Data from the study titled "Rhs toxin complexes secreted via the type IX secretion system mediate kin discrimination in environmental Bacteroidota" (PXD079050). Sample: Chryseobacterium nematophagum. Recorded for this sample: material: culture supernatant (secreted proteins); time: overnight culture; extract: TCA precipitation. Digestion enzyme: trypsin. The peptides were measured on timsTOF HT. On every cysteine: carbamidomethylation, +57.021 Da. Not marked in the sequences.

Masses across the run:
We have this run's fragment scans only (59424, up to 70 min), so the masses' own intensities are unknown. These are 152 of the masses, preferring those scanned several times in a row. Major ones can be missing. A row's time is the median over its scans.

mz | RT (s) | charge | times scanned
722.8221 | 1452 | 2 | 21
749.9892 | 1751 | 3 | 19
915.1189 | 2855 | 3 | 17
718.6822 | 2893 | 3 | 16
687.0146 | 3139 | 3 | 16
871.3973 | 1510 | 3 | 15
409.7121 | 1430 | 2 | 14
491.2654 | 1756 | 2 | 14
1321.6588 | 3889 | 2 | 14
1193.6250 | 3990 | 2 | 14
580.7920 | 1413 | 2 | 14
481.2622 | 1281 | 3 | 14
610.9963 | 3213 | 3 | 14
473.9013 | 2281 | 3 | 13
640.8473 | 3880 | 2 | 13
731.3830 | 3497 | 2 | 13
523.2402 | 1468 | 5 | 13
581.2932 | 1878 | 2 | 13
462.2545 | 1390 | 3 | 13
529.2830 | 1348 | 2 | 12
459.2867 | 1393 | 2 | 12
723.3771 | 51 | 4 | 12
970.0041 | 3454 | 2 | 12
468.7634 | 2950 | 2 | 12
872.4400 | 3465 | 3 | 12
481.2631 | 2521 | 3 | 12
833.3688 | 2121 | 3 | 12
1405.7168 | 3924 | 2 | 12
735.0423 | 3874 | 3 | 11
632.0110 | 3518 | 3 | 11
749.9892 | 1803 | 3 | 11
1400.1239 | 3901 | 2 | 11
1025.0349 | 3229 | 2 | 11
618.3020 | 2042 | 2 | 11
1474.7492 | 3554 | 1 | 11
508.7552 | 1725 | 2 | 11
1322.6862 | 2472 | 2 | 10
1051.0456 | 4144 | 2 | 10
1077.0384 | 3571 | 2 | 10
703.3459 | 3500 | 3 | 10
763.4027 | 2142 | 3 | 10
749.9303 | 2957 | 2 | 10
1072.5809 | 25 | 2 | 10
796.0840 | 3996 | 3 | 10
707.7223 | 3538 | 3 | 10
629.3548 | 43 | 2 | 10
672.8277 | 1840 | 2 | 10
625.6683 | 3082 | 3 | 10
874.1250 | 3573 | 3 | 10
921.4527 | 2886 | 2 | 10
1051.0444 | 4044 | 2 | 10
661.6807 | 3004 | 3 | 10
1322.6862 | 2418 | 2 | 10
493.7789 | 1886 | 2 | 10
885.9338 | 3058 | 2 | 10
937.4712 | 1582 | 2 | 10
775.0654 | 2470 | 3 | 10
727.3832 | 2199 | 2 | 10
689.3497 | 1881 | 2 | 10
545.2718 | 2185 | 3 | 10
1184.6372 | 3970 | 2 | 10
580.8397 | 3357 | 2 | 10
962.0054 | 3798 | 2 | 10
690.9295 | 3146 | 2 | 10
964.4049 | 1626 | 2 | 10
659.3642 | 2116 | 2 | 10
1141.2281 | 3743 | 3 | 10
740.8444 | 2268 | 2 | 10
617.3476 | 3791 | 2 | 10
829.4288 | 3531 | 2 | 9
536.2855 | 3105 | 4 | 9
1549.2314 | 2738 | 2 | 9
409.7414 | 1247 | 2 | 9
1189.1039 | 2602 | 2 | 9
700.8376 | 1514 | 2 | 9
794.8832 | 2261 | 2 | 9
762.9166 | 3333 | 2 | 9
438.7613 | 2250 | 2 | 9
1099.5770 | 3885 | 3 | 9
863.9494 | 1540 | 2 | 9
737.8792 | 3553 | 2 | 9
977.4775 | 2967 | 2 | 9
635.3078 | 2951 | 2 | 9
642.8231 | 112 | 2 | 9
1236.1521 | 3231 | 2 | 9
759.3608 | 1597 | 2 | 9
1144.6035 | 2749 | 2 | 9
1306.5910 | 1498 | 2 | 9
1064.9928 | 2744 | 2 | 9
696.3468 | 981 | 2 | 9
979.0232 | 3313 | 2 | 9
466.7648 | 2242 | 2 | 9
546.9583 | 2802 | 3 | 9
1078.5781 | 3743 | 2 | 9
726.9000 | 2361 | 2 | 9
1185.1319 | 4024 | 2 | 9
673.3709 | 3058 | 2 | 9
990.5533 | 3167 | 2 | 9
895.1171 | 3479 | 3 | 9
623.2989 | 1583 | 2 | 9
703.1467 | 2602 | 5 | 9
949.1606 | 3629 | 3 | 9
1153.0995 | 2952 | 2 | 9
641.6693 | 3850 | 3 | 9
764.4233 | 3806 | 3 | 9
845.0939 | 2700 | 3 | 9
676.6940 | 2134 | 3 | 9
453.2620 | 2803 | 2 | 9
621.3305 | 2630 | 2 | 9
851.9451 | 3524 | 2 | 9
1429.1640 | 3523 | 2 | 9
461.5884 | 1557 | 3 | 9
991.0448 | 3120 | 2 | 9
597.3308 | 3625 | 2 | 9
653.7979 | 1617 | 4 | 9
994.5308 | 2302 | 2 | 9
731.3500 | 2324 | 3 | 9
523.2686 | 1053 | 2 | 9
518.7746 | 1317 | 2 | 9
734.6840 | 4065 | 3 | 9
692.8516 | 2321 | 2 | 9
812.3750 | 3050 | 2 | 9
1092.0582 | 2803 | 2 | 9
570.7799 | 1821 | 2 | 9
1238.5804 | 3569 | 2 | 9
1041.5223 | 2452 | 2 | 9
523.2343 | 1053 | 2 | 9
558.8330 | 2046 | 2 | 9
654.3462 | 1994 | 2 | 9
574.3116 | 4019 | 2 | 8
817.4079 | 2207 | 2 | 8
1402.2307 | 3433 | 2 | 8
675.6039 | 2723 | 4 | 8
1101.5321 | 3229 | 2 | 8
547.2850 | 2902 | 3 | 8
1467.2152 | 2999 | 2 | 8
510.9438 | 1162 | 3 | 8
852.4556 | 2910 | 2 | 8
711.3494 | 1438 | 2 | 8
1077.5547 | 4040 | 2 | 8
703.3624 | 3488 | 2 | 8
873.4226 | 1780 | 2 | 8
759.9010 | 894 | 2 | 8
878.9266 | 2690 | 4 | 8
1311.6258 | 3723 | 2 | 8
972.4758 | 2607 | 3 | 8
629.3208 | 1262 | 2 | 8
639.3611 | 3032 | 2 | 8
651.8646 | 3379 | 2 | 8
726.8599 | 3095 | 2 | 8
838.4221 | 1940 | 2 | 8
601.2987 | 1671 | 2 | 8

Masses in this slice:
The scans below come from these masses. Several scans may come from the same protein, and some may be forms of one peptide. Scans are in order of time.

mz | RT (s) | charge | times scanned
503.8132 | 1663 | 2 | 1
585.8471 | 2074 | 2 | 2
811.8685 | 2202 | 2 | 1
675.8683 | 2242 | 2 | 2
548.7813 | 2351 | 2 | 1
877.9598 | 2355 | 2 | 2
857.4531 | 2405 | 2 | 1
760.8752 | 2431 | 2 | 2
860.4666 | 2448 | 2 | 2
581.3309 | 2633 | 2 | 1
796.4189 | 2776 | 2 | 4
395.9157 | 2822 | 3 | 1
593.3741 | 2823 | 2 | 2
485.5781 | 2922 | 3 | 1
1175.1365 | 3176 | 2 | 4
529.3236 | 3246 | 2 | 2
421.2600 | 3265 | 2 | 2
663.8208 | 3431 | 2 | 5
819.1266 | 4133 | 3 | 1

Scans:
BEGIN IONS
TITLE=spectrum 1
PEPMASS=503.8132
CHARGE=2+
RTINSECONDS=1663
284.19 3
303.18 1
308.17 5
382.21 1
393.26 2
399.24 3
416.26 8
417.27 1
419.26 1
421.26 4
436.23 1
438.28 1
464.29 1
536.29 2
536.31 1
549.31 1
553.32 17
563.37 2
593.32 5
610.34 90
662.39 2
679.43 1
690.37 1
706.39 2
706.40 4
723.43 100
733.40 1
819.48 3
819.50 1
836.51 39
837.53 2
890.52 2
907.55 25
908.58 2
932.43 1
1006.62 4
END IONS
Peptide: VAILGHIQR
Estimated probability: 0.99
Fragment matches: y6 723.43, y5 610.34, y7 836.51, y8 907.55, y4 553.32, y3 416.26, internal LGH 308.17, y5-NH3 593.32, y6-NH3 706.40, parent 1006.62, internal ILGH 421.26, y3-NH3 399.24, y7-NH3 819.48, b3 284.19, y8-NH3 890.52, y4-NH3 536.29, internal GHIQ 436.23, y2 303.18

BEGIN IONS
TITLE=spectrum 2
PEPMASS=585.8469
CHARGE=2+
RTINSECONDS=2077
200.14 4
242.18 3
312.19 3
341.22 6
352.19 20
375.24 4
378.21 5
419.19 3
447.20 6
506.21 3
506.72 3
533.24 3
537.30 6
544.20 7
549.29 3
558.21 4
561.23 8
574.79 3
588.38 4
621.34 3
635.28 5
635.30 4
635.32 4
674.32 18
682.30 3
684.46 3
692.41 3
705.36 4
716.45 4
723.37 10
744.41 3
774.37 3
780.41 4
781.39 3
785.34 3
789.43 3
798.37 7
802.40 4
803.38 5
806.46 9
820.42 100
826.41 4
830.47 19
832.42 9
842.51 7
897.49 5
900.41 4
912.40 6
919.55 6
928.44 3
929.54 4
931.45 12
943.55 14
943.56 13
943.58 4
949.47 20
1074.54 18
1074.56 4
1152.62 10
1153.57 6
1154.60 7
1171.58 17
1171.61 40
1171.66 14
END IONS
Peptide: NIINQGGTILK
Estimated probability: 0.90
Fragment matches: y8 830.47, y9 943.56, b3 341.22, y6 588.38, b8-H2O 780.41, b8-NH3 781.39

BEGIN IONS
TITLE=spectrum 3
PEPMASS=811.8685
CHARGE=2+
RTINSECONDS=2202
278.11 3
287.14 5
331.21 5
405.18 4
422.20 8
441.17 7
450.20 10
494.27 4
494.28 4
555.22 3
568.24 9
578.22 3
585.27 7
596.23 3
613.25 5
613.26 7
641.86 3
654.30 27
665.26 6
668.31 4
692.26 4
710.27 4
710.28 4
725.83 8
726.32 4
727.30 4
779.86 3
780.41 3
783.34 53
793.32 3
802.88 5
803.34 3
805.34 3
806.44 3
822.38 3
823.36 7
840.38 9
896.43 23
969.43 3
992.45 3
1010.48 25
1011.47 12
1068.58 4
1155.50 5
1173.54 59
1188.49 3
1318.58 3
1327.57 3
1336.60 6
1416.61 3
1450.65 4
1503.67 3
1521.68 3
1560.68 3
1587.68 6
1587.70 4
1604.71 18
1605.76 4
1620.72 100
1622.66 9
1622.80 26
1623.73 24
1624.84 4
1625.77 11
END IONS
Peptide: TANYYNIECYGVR
Estimated probability: 0.99
Fragment matches: y9 1173.54, y6 783.34, y5 654.30, y8 1010.48, y7 896.43, b4 450.20, b7 840.38, a4 422.20, y11^2 725.83, a5 585.27, b5 613.26, b7-NH3 823.36, y10 1336.60, b3 287.14, y3 331.21, b6-NH3 710.28, y11 1450.65, y4 494.28, b6 727.30, b5-NH3 596.23, b7-H2O 822.38, y12 1521.68, y12-H2O 1503.67, b8 969.43, internal NY 278.11, y10-H2O 1318.58

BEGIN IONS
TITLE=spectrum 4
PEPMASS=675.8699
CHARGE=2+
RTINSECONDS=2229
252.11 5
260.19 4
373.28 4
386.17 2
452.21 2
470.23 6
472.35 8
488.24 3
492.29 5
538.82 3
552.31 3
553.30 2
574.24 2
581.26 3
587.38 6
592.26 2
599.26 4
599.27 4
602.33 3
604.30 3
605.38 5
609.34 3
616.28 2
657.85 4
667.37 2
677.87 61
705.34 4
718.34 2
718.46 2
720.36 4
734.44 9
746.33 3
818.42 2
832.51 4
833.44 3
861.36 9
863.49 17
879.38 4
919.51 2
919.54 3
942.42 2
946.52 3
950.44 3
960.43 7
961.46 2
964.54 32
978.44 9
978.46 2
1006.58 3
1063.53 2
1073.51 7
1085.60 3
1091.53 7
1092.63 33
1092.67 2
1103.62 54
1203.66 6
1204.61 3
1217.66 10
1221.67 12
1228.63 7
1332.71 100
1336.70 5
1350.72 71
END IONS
Peptide: no confident match

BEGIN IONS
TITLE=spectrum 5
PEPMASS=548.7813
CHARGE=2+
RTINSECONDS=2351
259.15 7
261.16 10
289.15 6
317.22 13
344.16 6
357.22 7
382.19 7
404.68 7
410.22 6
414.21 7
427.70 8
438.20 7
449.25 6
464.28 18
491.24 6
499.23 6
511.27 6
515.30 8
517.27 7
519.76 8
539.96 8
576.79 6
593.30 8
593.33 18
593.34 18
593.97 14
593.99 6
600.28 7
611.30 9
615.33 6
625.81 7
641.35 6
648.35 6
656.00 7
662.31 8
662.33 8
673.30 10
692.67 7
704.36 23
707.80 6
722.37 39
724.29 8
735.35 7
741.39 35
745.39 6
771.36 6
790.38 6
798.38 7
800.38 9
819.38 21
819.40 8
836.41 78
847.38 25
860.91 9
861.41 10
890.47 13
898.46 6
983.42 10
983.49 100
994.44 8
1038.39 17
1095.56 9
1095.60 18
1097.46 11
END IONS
Peptide: IFNEEFGIK
Estimated probability: 0.90
Fragment matches: y8 983.49, y7 836.41, y6 722.37, y6-H2O 704.36, y4 464.28, y5 593.33, y3 317.22, b2 261.16

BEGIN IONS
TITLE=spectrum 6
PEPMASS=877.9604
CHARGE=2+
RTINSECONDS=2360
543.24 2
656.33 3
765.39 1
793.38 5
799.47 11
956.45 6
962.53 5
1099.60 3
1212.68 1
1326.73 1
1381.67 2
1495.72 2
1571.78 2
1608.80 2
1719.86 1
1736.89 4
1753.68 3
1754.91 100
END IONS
Peptide: ALDENLHYPSLQNLK
Estimated probability: 0.99
Fragment matches: parent 1754.91, y7 799.47, b8 956.45, b7 793.38, y8 962.53, y9 1099.60, b6 656.33, b14 1608.80, b5 543.24, b13 1495.72, b12 1381.67, y11 1326.73, a7 765.39, y10 1212.68

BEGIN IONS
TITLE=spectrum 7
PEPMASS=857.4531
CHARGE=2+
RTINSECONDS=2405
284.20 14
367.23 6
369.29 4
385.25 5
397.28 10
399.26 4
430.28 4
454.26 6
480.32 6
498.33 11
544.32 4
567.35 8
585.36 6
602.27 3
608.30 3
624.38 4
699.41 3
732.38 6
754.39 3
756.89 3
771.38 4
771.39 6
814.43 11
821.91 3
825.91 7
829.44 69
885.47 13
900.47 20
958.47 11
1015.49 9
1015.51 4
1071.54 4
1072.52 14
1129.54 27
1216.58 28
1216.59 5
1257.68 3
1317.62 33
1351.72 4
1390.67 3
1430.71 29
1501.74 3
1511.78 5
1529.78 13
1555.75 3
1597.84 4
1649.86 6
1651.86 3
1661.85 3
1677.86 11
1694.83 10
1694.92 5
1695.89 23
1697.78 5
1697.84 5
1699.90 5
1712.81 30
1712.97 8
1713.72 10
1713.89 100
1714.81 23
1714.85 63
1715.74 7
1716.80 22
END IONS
Peptide: IAVLTSGGDAPGMNAALR
Estimated probability: 0.99
Fragment matches: parent 1713.89, y8 829.44, y14 1317.62, y15 1430.71, y13 1216.58, y12 1129.54, y9 900.47, b3 284.20, y11 1072.52, y16 1529.78, b10 885.47, b5 498.33, b9 814.43, b4 397.28, y10 1015.49, b6-H2O 567.35, y7 732.38, b6 585.36, b5-H2O 480.32, internal AVLT 385.25, y16-H2O 1511.78, y5 544.32, y4 430.28, a4 369.29, b7-H2O 624.38, y16-NH3^2 756.89, b8 699.41

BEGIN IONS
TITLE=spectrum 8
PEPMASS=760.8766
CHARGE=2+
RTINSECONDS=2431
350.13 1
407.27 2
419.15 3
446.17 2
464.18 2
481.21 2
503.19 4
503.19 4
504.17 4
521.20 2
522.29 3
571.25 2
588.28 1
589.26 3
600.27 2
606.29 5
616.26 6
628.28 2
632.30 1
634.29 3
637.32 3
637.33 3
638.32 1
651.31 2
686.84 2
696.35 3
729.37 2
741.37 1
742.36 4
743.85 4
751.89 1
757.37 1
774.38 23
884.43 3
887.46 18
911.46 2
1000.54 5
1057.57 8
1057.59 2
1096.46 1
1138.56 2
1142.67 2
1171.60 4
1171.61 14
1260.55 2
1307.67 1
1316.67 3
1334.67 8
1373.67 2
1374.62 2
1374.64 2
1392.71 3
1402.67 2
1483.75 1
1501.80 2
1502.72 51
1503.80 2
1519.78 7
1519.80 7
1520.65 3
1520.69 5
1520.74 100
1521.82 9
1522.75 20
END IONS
Peptide: EGYNGLIHDDFLK
Estimated probability: 0.99
Fragment matches: parent 1520.74, y6 774.38, y7 887.46, y10 1171.61, y9 1057.57, y11 1334.67, b6-H2O 616.26, y8 1000.54, a6 606.29, b5-H2O 503.19, b5-NH3 504.17, y4 522.29, b6 634.29, y5 637.32, y12^2 696.35, b8 884.43, y11-H2O 1316.67, y12-H2O 1373.67, b4-H2O 446.17, internal IHDD 481.21, y3 407.27, b12 1374.64, b4 464.18, b5 521.20, b7-H2O 729.37, b10-H2O 1096.46, b3 350.13

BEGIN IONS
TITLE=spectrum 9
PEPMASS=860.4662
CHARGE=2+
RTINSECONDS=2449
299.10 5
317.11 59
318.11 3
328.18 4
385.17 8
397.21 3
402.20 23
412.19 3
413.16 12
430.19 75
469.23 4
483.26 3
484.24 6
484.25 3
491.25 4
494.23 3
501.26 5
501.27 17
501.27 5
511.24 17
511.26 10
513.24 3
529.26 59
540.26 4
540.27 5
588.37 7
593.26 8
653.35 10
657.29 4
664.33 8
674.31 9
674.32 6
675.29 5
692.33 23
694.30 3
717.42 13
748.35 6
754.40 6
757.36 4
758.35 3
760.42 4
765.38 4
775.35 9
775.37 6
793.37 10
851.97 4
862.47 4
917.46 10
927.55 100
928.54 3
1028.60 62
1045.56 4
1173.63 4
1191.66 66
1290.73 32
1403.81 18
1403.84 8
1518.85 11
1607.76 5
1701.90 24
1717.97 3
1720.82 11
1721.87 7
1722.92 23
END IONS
Peptide: SNDLVYTPIEEAIKK
Estimated probability: 0.99
Fragment matches: y8 927.55, b4 430.19, y10 1191.66, y9 1028.60, b5 529.26, b3 317.11, y11 1290.73, a4 402.20, b6 692.33, y12 1403.81, a5 501.27, y6 717.42, b4-NH3 413.16, y13 1518.85, b7 793.37, internal PIEEAI 653.35, b6-H2O 674.31, a6 664.33, y5 588.37, b7-H2O 775.37, b3-H2O 299.10, internal DLVY 491.25, a7 765.38, internal PIEEA 540.26, internal PIEE 469.23, b4-H2O 412.19

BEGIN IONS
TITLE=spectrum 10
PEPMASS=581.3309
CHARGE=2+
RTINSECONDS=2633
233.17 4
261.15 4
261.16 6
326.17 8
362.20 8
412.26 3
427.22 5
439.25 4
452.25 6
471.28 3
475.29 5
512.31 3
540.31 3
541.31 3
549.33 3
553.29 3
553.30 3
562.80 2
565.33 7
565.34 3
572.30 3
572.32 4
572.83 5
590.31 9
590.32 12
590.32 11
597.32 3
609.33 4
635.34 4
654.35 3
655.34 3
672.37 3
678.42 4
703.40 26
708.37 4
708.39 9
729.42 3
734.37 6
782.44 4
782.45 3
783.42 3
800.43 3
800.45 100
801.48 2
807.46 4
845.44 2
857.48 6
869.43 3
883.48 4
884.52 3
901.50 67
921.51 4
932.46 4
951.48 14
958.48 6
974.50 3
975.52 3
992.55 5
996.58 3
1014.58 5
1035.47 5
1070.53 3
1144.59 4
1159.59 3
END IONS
Peptide: FLTPLDINTK
Estimated probability: 0.99
Fragment matches: b7 800.45, y8 901.50, y6 703.40, y5 590.32, b3 362.20, internal PLD 326.17, b2 261.16, y9 1014.58, y4 475.29, internal TPLD 427.22, a2 233.17, y8-H2O 883.48, internal PLDI 439.25, b7-H2O 782.44, parent-H2O^2 572.32, internal PLDINT 654.35, y5-H2O 572.30, y9-H2O 996.58, internal PLDIN 553.29, y7-NH3 783.42
Probable second peptide in the scan: GLANEIIFSAK [z=2] - y4 452.25, y5 565.33, y6 678.42, y7 807.46, y9 992.55

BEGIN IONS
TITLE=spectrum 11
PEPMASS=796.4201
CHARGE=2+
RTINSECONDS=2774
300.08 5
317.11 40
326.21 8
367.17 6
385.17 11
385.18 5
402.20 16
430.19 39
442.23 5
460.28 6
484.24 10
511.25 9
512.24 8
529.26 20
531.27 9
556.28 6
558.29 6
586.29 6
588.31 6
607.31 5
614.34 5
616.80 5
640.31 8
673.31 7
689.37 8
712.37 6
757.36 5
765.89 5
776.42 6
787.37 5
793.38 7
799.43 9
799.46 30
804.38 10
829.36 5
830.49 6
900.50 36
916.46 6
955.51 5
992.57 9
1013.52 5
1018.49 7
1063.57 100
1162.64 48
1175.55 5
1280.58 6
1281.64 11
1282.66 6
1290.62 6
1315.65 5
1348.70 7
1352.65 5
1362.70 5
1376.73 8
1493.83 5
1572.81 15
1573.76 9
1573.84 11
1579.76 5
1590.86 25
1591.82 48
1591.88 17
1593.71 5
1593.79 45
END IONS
Relative to scan 9, the neutral mass is about 128.09 Da lighter. Recurring here: that scan's b3, b4, b5 and b7. Shifted by that mass: that scan's y5 to 460.28 (y4 here), y8 to 799.46 (y7 here), y9 to 900.50 (y8 here), y10 to 1063.57 (y9 here), y11 to 1162.64 (y10 here).
Peptide: SNDLVYTPIEEAIK
Estimated probability: 0.90
Fragment matches: y9 1063.57, parent 1591.82, y10 1162.64, b3 317.11, b4 430.19, y8 900.50, y7 799.46, b5 529.26, a4 402.20, b5-H2O 511.25, b5-NH3 512.24, b7 793.38, y4 460.28, b3-NH3 300.08, internal NDLV 442.23

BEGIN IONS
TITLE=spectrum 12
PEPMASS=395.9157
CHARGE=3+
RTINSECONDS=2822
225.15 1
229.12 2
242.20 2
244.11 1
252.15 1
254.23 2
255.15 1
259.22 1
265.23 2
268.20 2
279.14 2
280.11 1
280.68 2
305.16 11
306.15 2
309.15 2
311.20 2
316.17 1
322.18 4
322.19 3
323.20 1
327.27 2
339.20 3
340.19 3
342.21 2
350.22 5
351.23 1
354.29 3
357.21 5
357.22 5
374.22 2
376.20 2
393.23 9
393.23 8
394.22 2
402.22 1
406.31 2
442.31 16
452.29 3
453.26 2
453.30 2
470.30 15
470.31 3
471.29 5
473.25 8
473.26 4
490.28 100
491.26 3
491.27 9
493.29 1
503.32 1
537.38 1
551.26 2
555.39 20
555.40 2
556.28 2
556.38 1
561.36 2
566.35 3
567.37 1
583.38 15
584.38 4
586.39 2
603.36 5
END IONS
Peptide: KLDIIIPAFR
Estimated probability: 0.99
Fragment matches: y4 490.28, a5 555.39, a4 442.31, b4 470.30, b5 583.38, y2-NH3 305.16, y3 393.23, y4-NH3 473.25, b3 357.21, y5 603.36, b4-H2O 452.29, y2 322.19, b5-NH3 566.35, b3-H2O 339.20, b3-NH3 340.19, y3-NH3 376.20, internal LD 229.12, internal PAF 316.17

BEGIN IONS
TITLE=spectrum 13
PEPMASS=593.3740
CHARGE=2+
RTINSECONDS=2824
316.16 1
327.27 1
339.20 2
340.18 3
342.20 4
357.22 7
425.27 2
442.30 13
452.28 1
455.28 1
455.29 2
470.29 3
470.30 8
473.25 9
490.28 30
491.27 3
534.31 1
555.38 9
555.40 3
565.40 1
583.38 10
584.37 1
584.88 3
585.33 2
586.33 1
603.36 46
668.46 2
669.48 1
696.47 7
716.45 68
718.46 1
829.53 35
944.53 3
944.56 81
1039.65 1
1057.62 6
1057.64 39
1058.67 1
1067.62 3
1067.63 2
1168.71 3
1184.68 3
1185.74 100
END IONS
The same neutral mass as scan 12, in a different charge state and at about the same time. The peaks in common include scan 12's b3, b4, b5, y4 and y5.
Peptide: KLDIIIPAFR
Estimated probability: 0.99
Fragment matches: parent 1185.74, y8 944.56, y6 716.45, y5 603.36, y9 1057.64, y7 829.53, y4 490.28, a4 442.30, b5 583.38, a5 555.38, y4-NH3 473.25, b4 470.30, b3 357.22, b6 696.47, internal LDI 342.20, b3-NH3 340.18, internal LDII 455.29, b3-H2O 339.20, internal PAF 316.16, b4-H2O 452.28, parent-H2O^2 584.37

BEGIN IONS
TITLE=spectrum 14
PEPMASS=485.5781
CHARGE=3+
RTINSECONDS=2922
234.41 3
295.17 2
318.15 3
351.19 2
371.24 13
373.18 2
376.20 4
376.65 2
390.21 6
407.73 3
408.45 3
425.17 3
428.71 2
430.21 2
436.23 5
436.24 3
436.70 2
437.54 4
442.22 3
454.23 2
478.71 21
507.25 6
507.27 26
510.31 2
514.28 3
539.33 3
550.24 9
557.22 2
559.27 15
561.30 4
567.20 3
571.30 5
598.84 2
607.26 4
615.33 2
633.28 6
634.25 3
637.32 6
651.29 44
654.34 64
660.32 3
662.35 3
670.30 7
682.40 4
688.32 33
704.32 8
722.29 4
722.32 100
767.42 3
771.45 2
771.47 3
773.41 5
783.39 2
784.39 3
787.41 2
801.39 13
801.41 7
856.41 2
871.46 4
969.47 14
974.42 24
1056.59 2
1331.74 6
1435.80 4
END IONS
Peptide: KDSIDELFANFR
Estimated probability: 0.90
Fragment matches: y5 654.34, b6 688.32, y4 507.27, b5 559.27, b7 801.39, b6-H2O 670.30, y5-NH3 637.32, a7 773.41, y3 436.23, a6 660.32, y6 767.42, b7-H2O 783.39

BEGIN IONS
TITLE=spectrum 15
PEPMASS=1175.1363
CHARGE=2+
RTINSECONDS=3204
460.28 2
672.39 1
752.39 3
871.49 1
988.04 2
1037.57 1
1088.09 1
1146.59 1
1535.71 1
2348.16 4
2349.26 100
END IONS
Peptide: SSSIVVVAEGEKLANIYELAEK
Estimated probability: 0.90
Fragment matches: parent 2349.26, y6 752.39, y4 460.28, y18^2 988.04, b7 672.39, y10-NH3 1146.59, y20^2 1088.09, b20^2 1037.57

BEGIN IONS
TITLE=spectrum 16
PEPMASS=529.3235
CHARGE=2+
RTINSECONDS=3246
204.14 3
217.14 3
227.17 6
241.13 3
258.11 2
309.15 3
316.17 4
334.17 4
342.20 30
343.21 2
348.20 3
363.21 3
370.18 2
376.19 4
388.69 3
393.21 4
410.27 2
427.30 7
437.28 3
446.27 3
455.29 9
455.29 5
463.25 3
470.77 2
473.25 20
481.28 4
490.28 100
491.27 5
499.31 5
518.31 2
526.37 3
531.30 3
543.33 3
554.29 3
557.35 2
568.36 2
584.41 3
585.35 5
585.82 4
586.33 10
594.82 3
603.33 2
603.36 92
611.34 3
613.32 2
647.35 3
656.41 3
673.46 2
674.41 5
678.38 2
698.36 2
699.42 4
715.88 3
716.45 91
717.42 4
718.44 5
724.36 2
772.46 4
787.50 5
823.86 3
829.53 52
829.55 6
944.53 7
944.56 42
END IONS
Compared with scan 12, this peptide measures about 128.09 Da lighter. The peaks in common include scan 12's y4 and y5. Moved by the same mass: that scan's b4 to 342.20 (b3 here), b5 to 455.29 (b4 here).
Peptide: LDIIIPAFR
Estimated probability: 0.99
Fragment matches: y4 490.28, y5 603.36, y6 716.45, y7 829.53, y8 944.56, b3 342.20, y4-NH3 473.25, y5-NH3 586.33, b4 455.29, internal II 227.17, y6-NH3 699.42, internal PAF 316.17, b4-H2O 437.28

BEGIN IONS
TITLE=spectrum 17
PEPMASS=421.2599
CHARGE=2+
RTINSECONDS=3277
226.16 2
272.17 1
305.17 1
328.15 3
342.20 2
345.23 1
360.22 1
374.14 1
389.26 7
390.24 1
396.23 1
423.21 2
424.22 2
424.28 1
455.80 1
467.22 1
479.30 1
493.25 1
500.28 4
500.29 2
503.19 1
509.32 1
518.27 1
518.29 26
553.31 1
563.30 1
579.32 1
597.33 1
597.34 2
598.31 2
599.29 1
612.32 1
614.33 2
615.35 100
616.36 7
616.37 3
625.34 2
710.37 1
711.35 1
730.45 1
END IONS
Peptide: none found

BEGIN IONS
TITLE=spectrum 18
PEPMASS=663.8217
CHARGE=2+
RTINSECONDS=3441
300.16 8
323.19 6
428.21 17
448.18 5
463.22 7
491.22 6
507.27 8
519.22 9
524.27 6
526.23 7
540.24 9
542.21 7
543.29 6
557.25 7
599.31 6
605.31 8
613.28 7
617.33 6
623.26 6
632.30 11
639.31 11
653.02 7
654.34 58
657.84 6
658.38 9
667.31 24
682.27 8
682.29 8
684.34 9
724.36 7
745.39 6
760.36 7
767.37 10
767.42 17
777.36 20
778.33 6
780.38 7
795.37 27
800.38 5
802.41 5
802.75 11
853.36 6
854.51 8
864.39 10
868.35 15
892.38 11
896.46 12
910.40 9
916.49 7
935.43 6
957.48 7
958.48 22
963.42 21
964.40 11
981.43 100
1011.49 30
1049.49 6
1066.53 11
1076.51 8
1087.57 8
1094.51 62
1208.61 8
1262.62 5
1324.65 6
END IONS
Relative to scan 14, this peptide measures about 128.08 Da lighter. The peaks in common include that scan's y4, y5 and y6.
Peptide: DSIDELFANFR
Estimated probability: 0.99
Fragment matches: y5 654.34, y8 1011.49, y6 767.42, y7 896.46, y4 507.27, b5-H2O 542.21

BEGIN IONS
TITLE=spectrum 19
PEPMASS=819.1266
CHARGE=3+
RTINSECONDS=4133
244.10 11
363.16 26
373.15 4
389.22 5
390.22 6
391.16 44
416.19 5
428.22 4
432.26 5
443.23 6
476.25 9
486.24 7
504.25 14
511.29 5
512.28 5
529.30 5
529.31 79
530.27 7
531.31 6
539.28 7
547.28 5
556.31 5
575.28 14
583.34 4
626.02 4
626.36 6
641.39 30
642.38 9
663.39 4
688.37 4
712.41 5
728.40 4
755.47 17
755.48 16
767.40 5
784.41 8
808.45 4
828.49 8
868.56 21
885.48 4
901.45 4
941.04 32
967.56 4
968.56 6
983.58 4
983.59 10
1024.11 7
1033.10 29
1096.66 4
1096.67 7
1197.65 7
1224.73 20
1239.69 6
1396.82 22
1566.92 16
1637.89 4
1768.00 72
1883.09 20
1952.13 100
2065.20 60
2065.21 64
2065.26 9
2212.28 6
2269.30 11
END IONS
Peptide: DAGFIALNSGLATGALDILIPERK
Estimated probability: 0.99
Fragment matches: y19 1952.13, y4 529.31, y17 1768.00, y20 2065.20, b4 391.16, y18^2 941.04, y20^2 1033.10, y13 1396.82, y7 868.56, y11 1224.73, y14^2 755.47, y15 1566.92, y6 755.48, b5 504.25, b6 575.28, b3 244.10, y22 2269.30, y8 983.59, a5 476.25, b8-H2O 784.41, y20-H2O^2 1024.11, b5-H2O 486.24, y9 1096.67, y21 2212.28, internal AGFI 389.22, y3 432.26, y4-NH3 512.28, b4-H2O 373.15, y12^2 663.39, y19-H2O^2 967.56, b7 688.37

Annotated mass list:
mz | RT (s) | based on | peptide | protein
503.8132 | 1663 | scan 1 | VAILGHIQR | pfkA
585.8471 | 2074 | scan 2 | NIINQGGTILK | pfkA
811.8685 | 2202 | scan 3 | TANYYNIECYGVR | pfkA
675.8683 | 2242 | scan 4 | no label | -
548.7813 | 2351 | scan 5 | IFNEEFGIK | pfkA
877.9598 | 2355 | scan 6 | ALDENLHYPSLQNLK | DinB family protein (A0A3M7L6W8)
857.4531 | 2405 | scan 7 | IAVLTSGGDAPGMNAALR | pfkA
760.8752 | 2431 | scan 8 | EGYNGLIHDDFLK | pfkA
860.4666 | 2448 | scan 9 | SNDLVYTPIEEAIKK | pfkA
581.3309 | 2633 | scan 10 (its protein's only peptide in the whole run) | FLTPLDINTK | rpsR (rests on one peptide)
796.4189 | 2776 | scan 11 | SNDLVYTPIEEAIK | pfkA
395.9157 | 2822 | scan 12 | KLDIIIPAFR | DinB family protein (A0A3M7L6W8)
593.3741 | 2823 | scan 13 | KLDIIIPAFR | DinB family protein (A0A3M7L6W8)
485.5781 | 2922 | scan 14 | KDSIDELFANFR | pfkA
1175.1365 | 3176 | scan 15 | SSSIVVVAEGEKLANIYELAEK | pfkA
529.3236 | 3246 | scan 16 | LDIIIPAFR | DinB family protein (A0A3M7L6W8)
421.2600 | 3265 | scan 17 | no label | -
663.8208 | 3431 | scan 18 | DSIDELFANFR | pfkA
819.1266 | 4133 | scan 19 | DAGFIALNSGLATGALDILIPERK | pfkA

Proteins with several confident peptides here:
- Scans 1, 2, 3, 5, 7, 8, 9, 11, 14, 15, 18 and 19: 12 peptides of ATP-dependent 6-phosphofructokinase (pfkA, A0A3M7L7P1). These scans cover residues 9-26, 31-56, 64-74, 116-124, 178-212, 220-241, 253-261 and 297-311 of its 328 residues.
- Scans 6, 12, 13 and 16: 3 peptides of DinB family protein (D1632_12825, A0A3M7L6W8). These scans cover residues 8-17 and 81-95 of its 174 residues.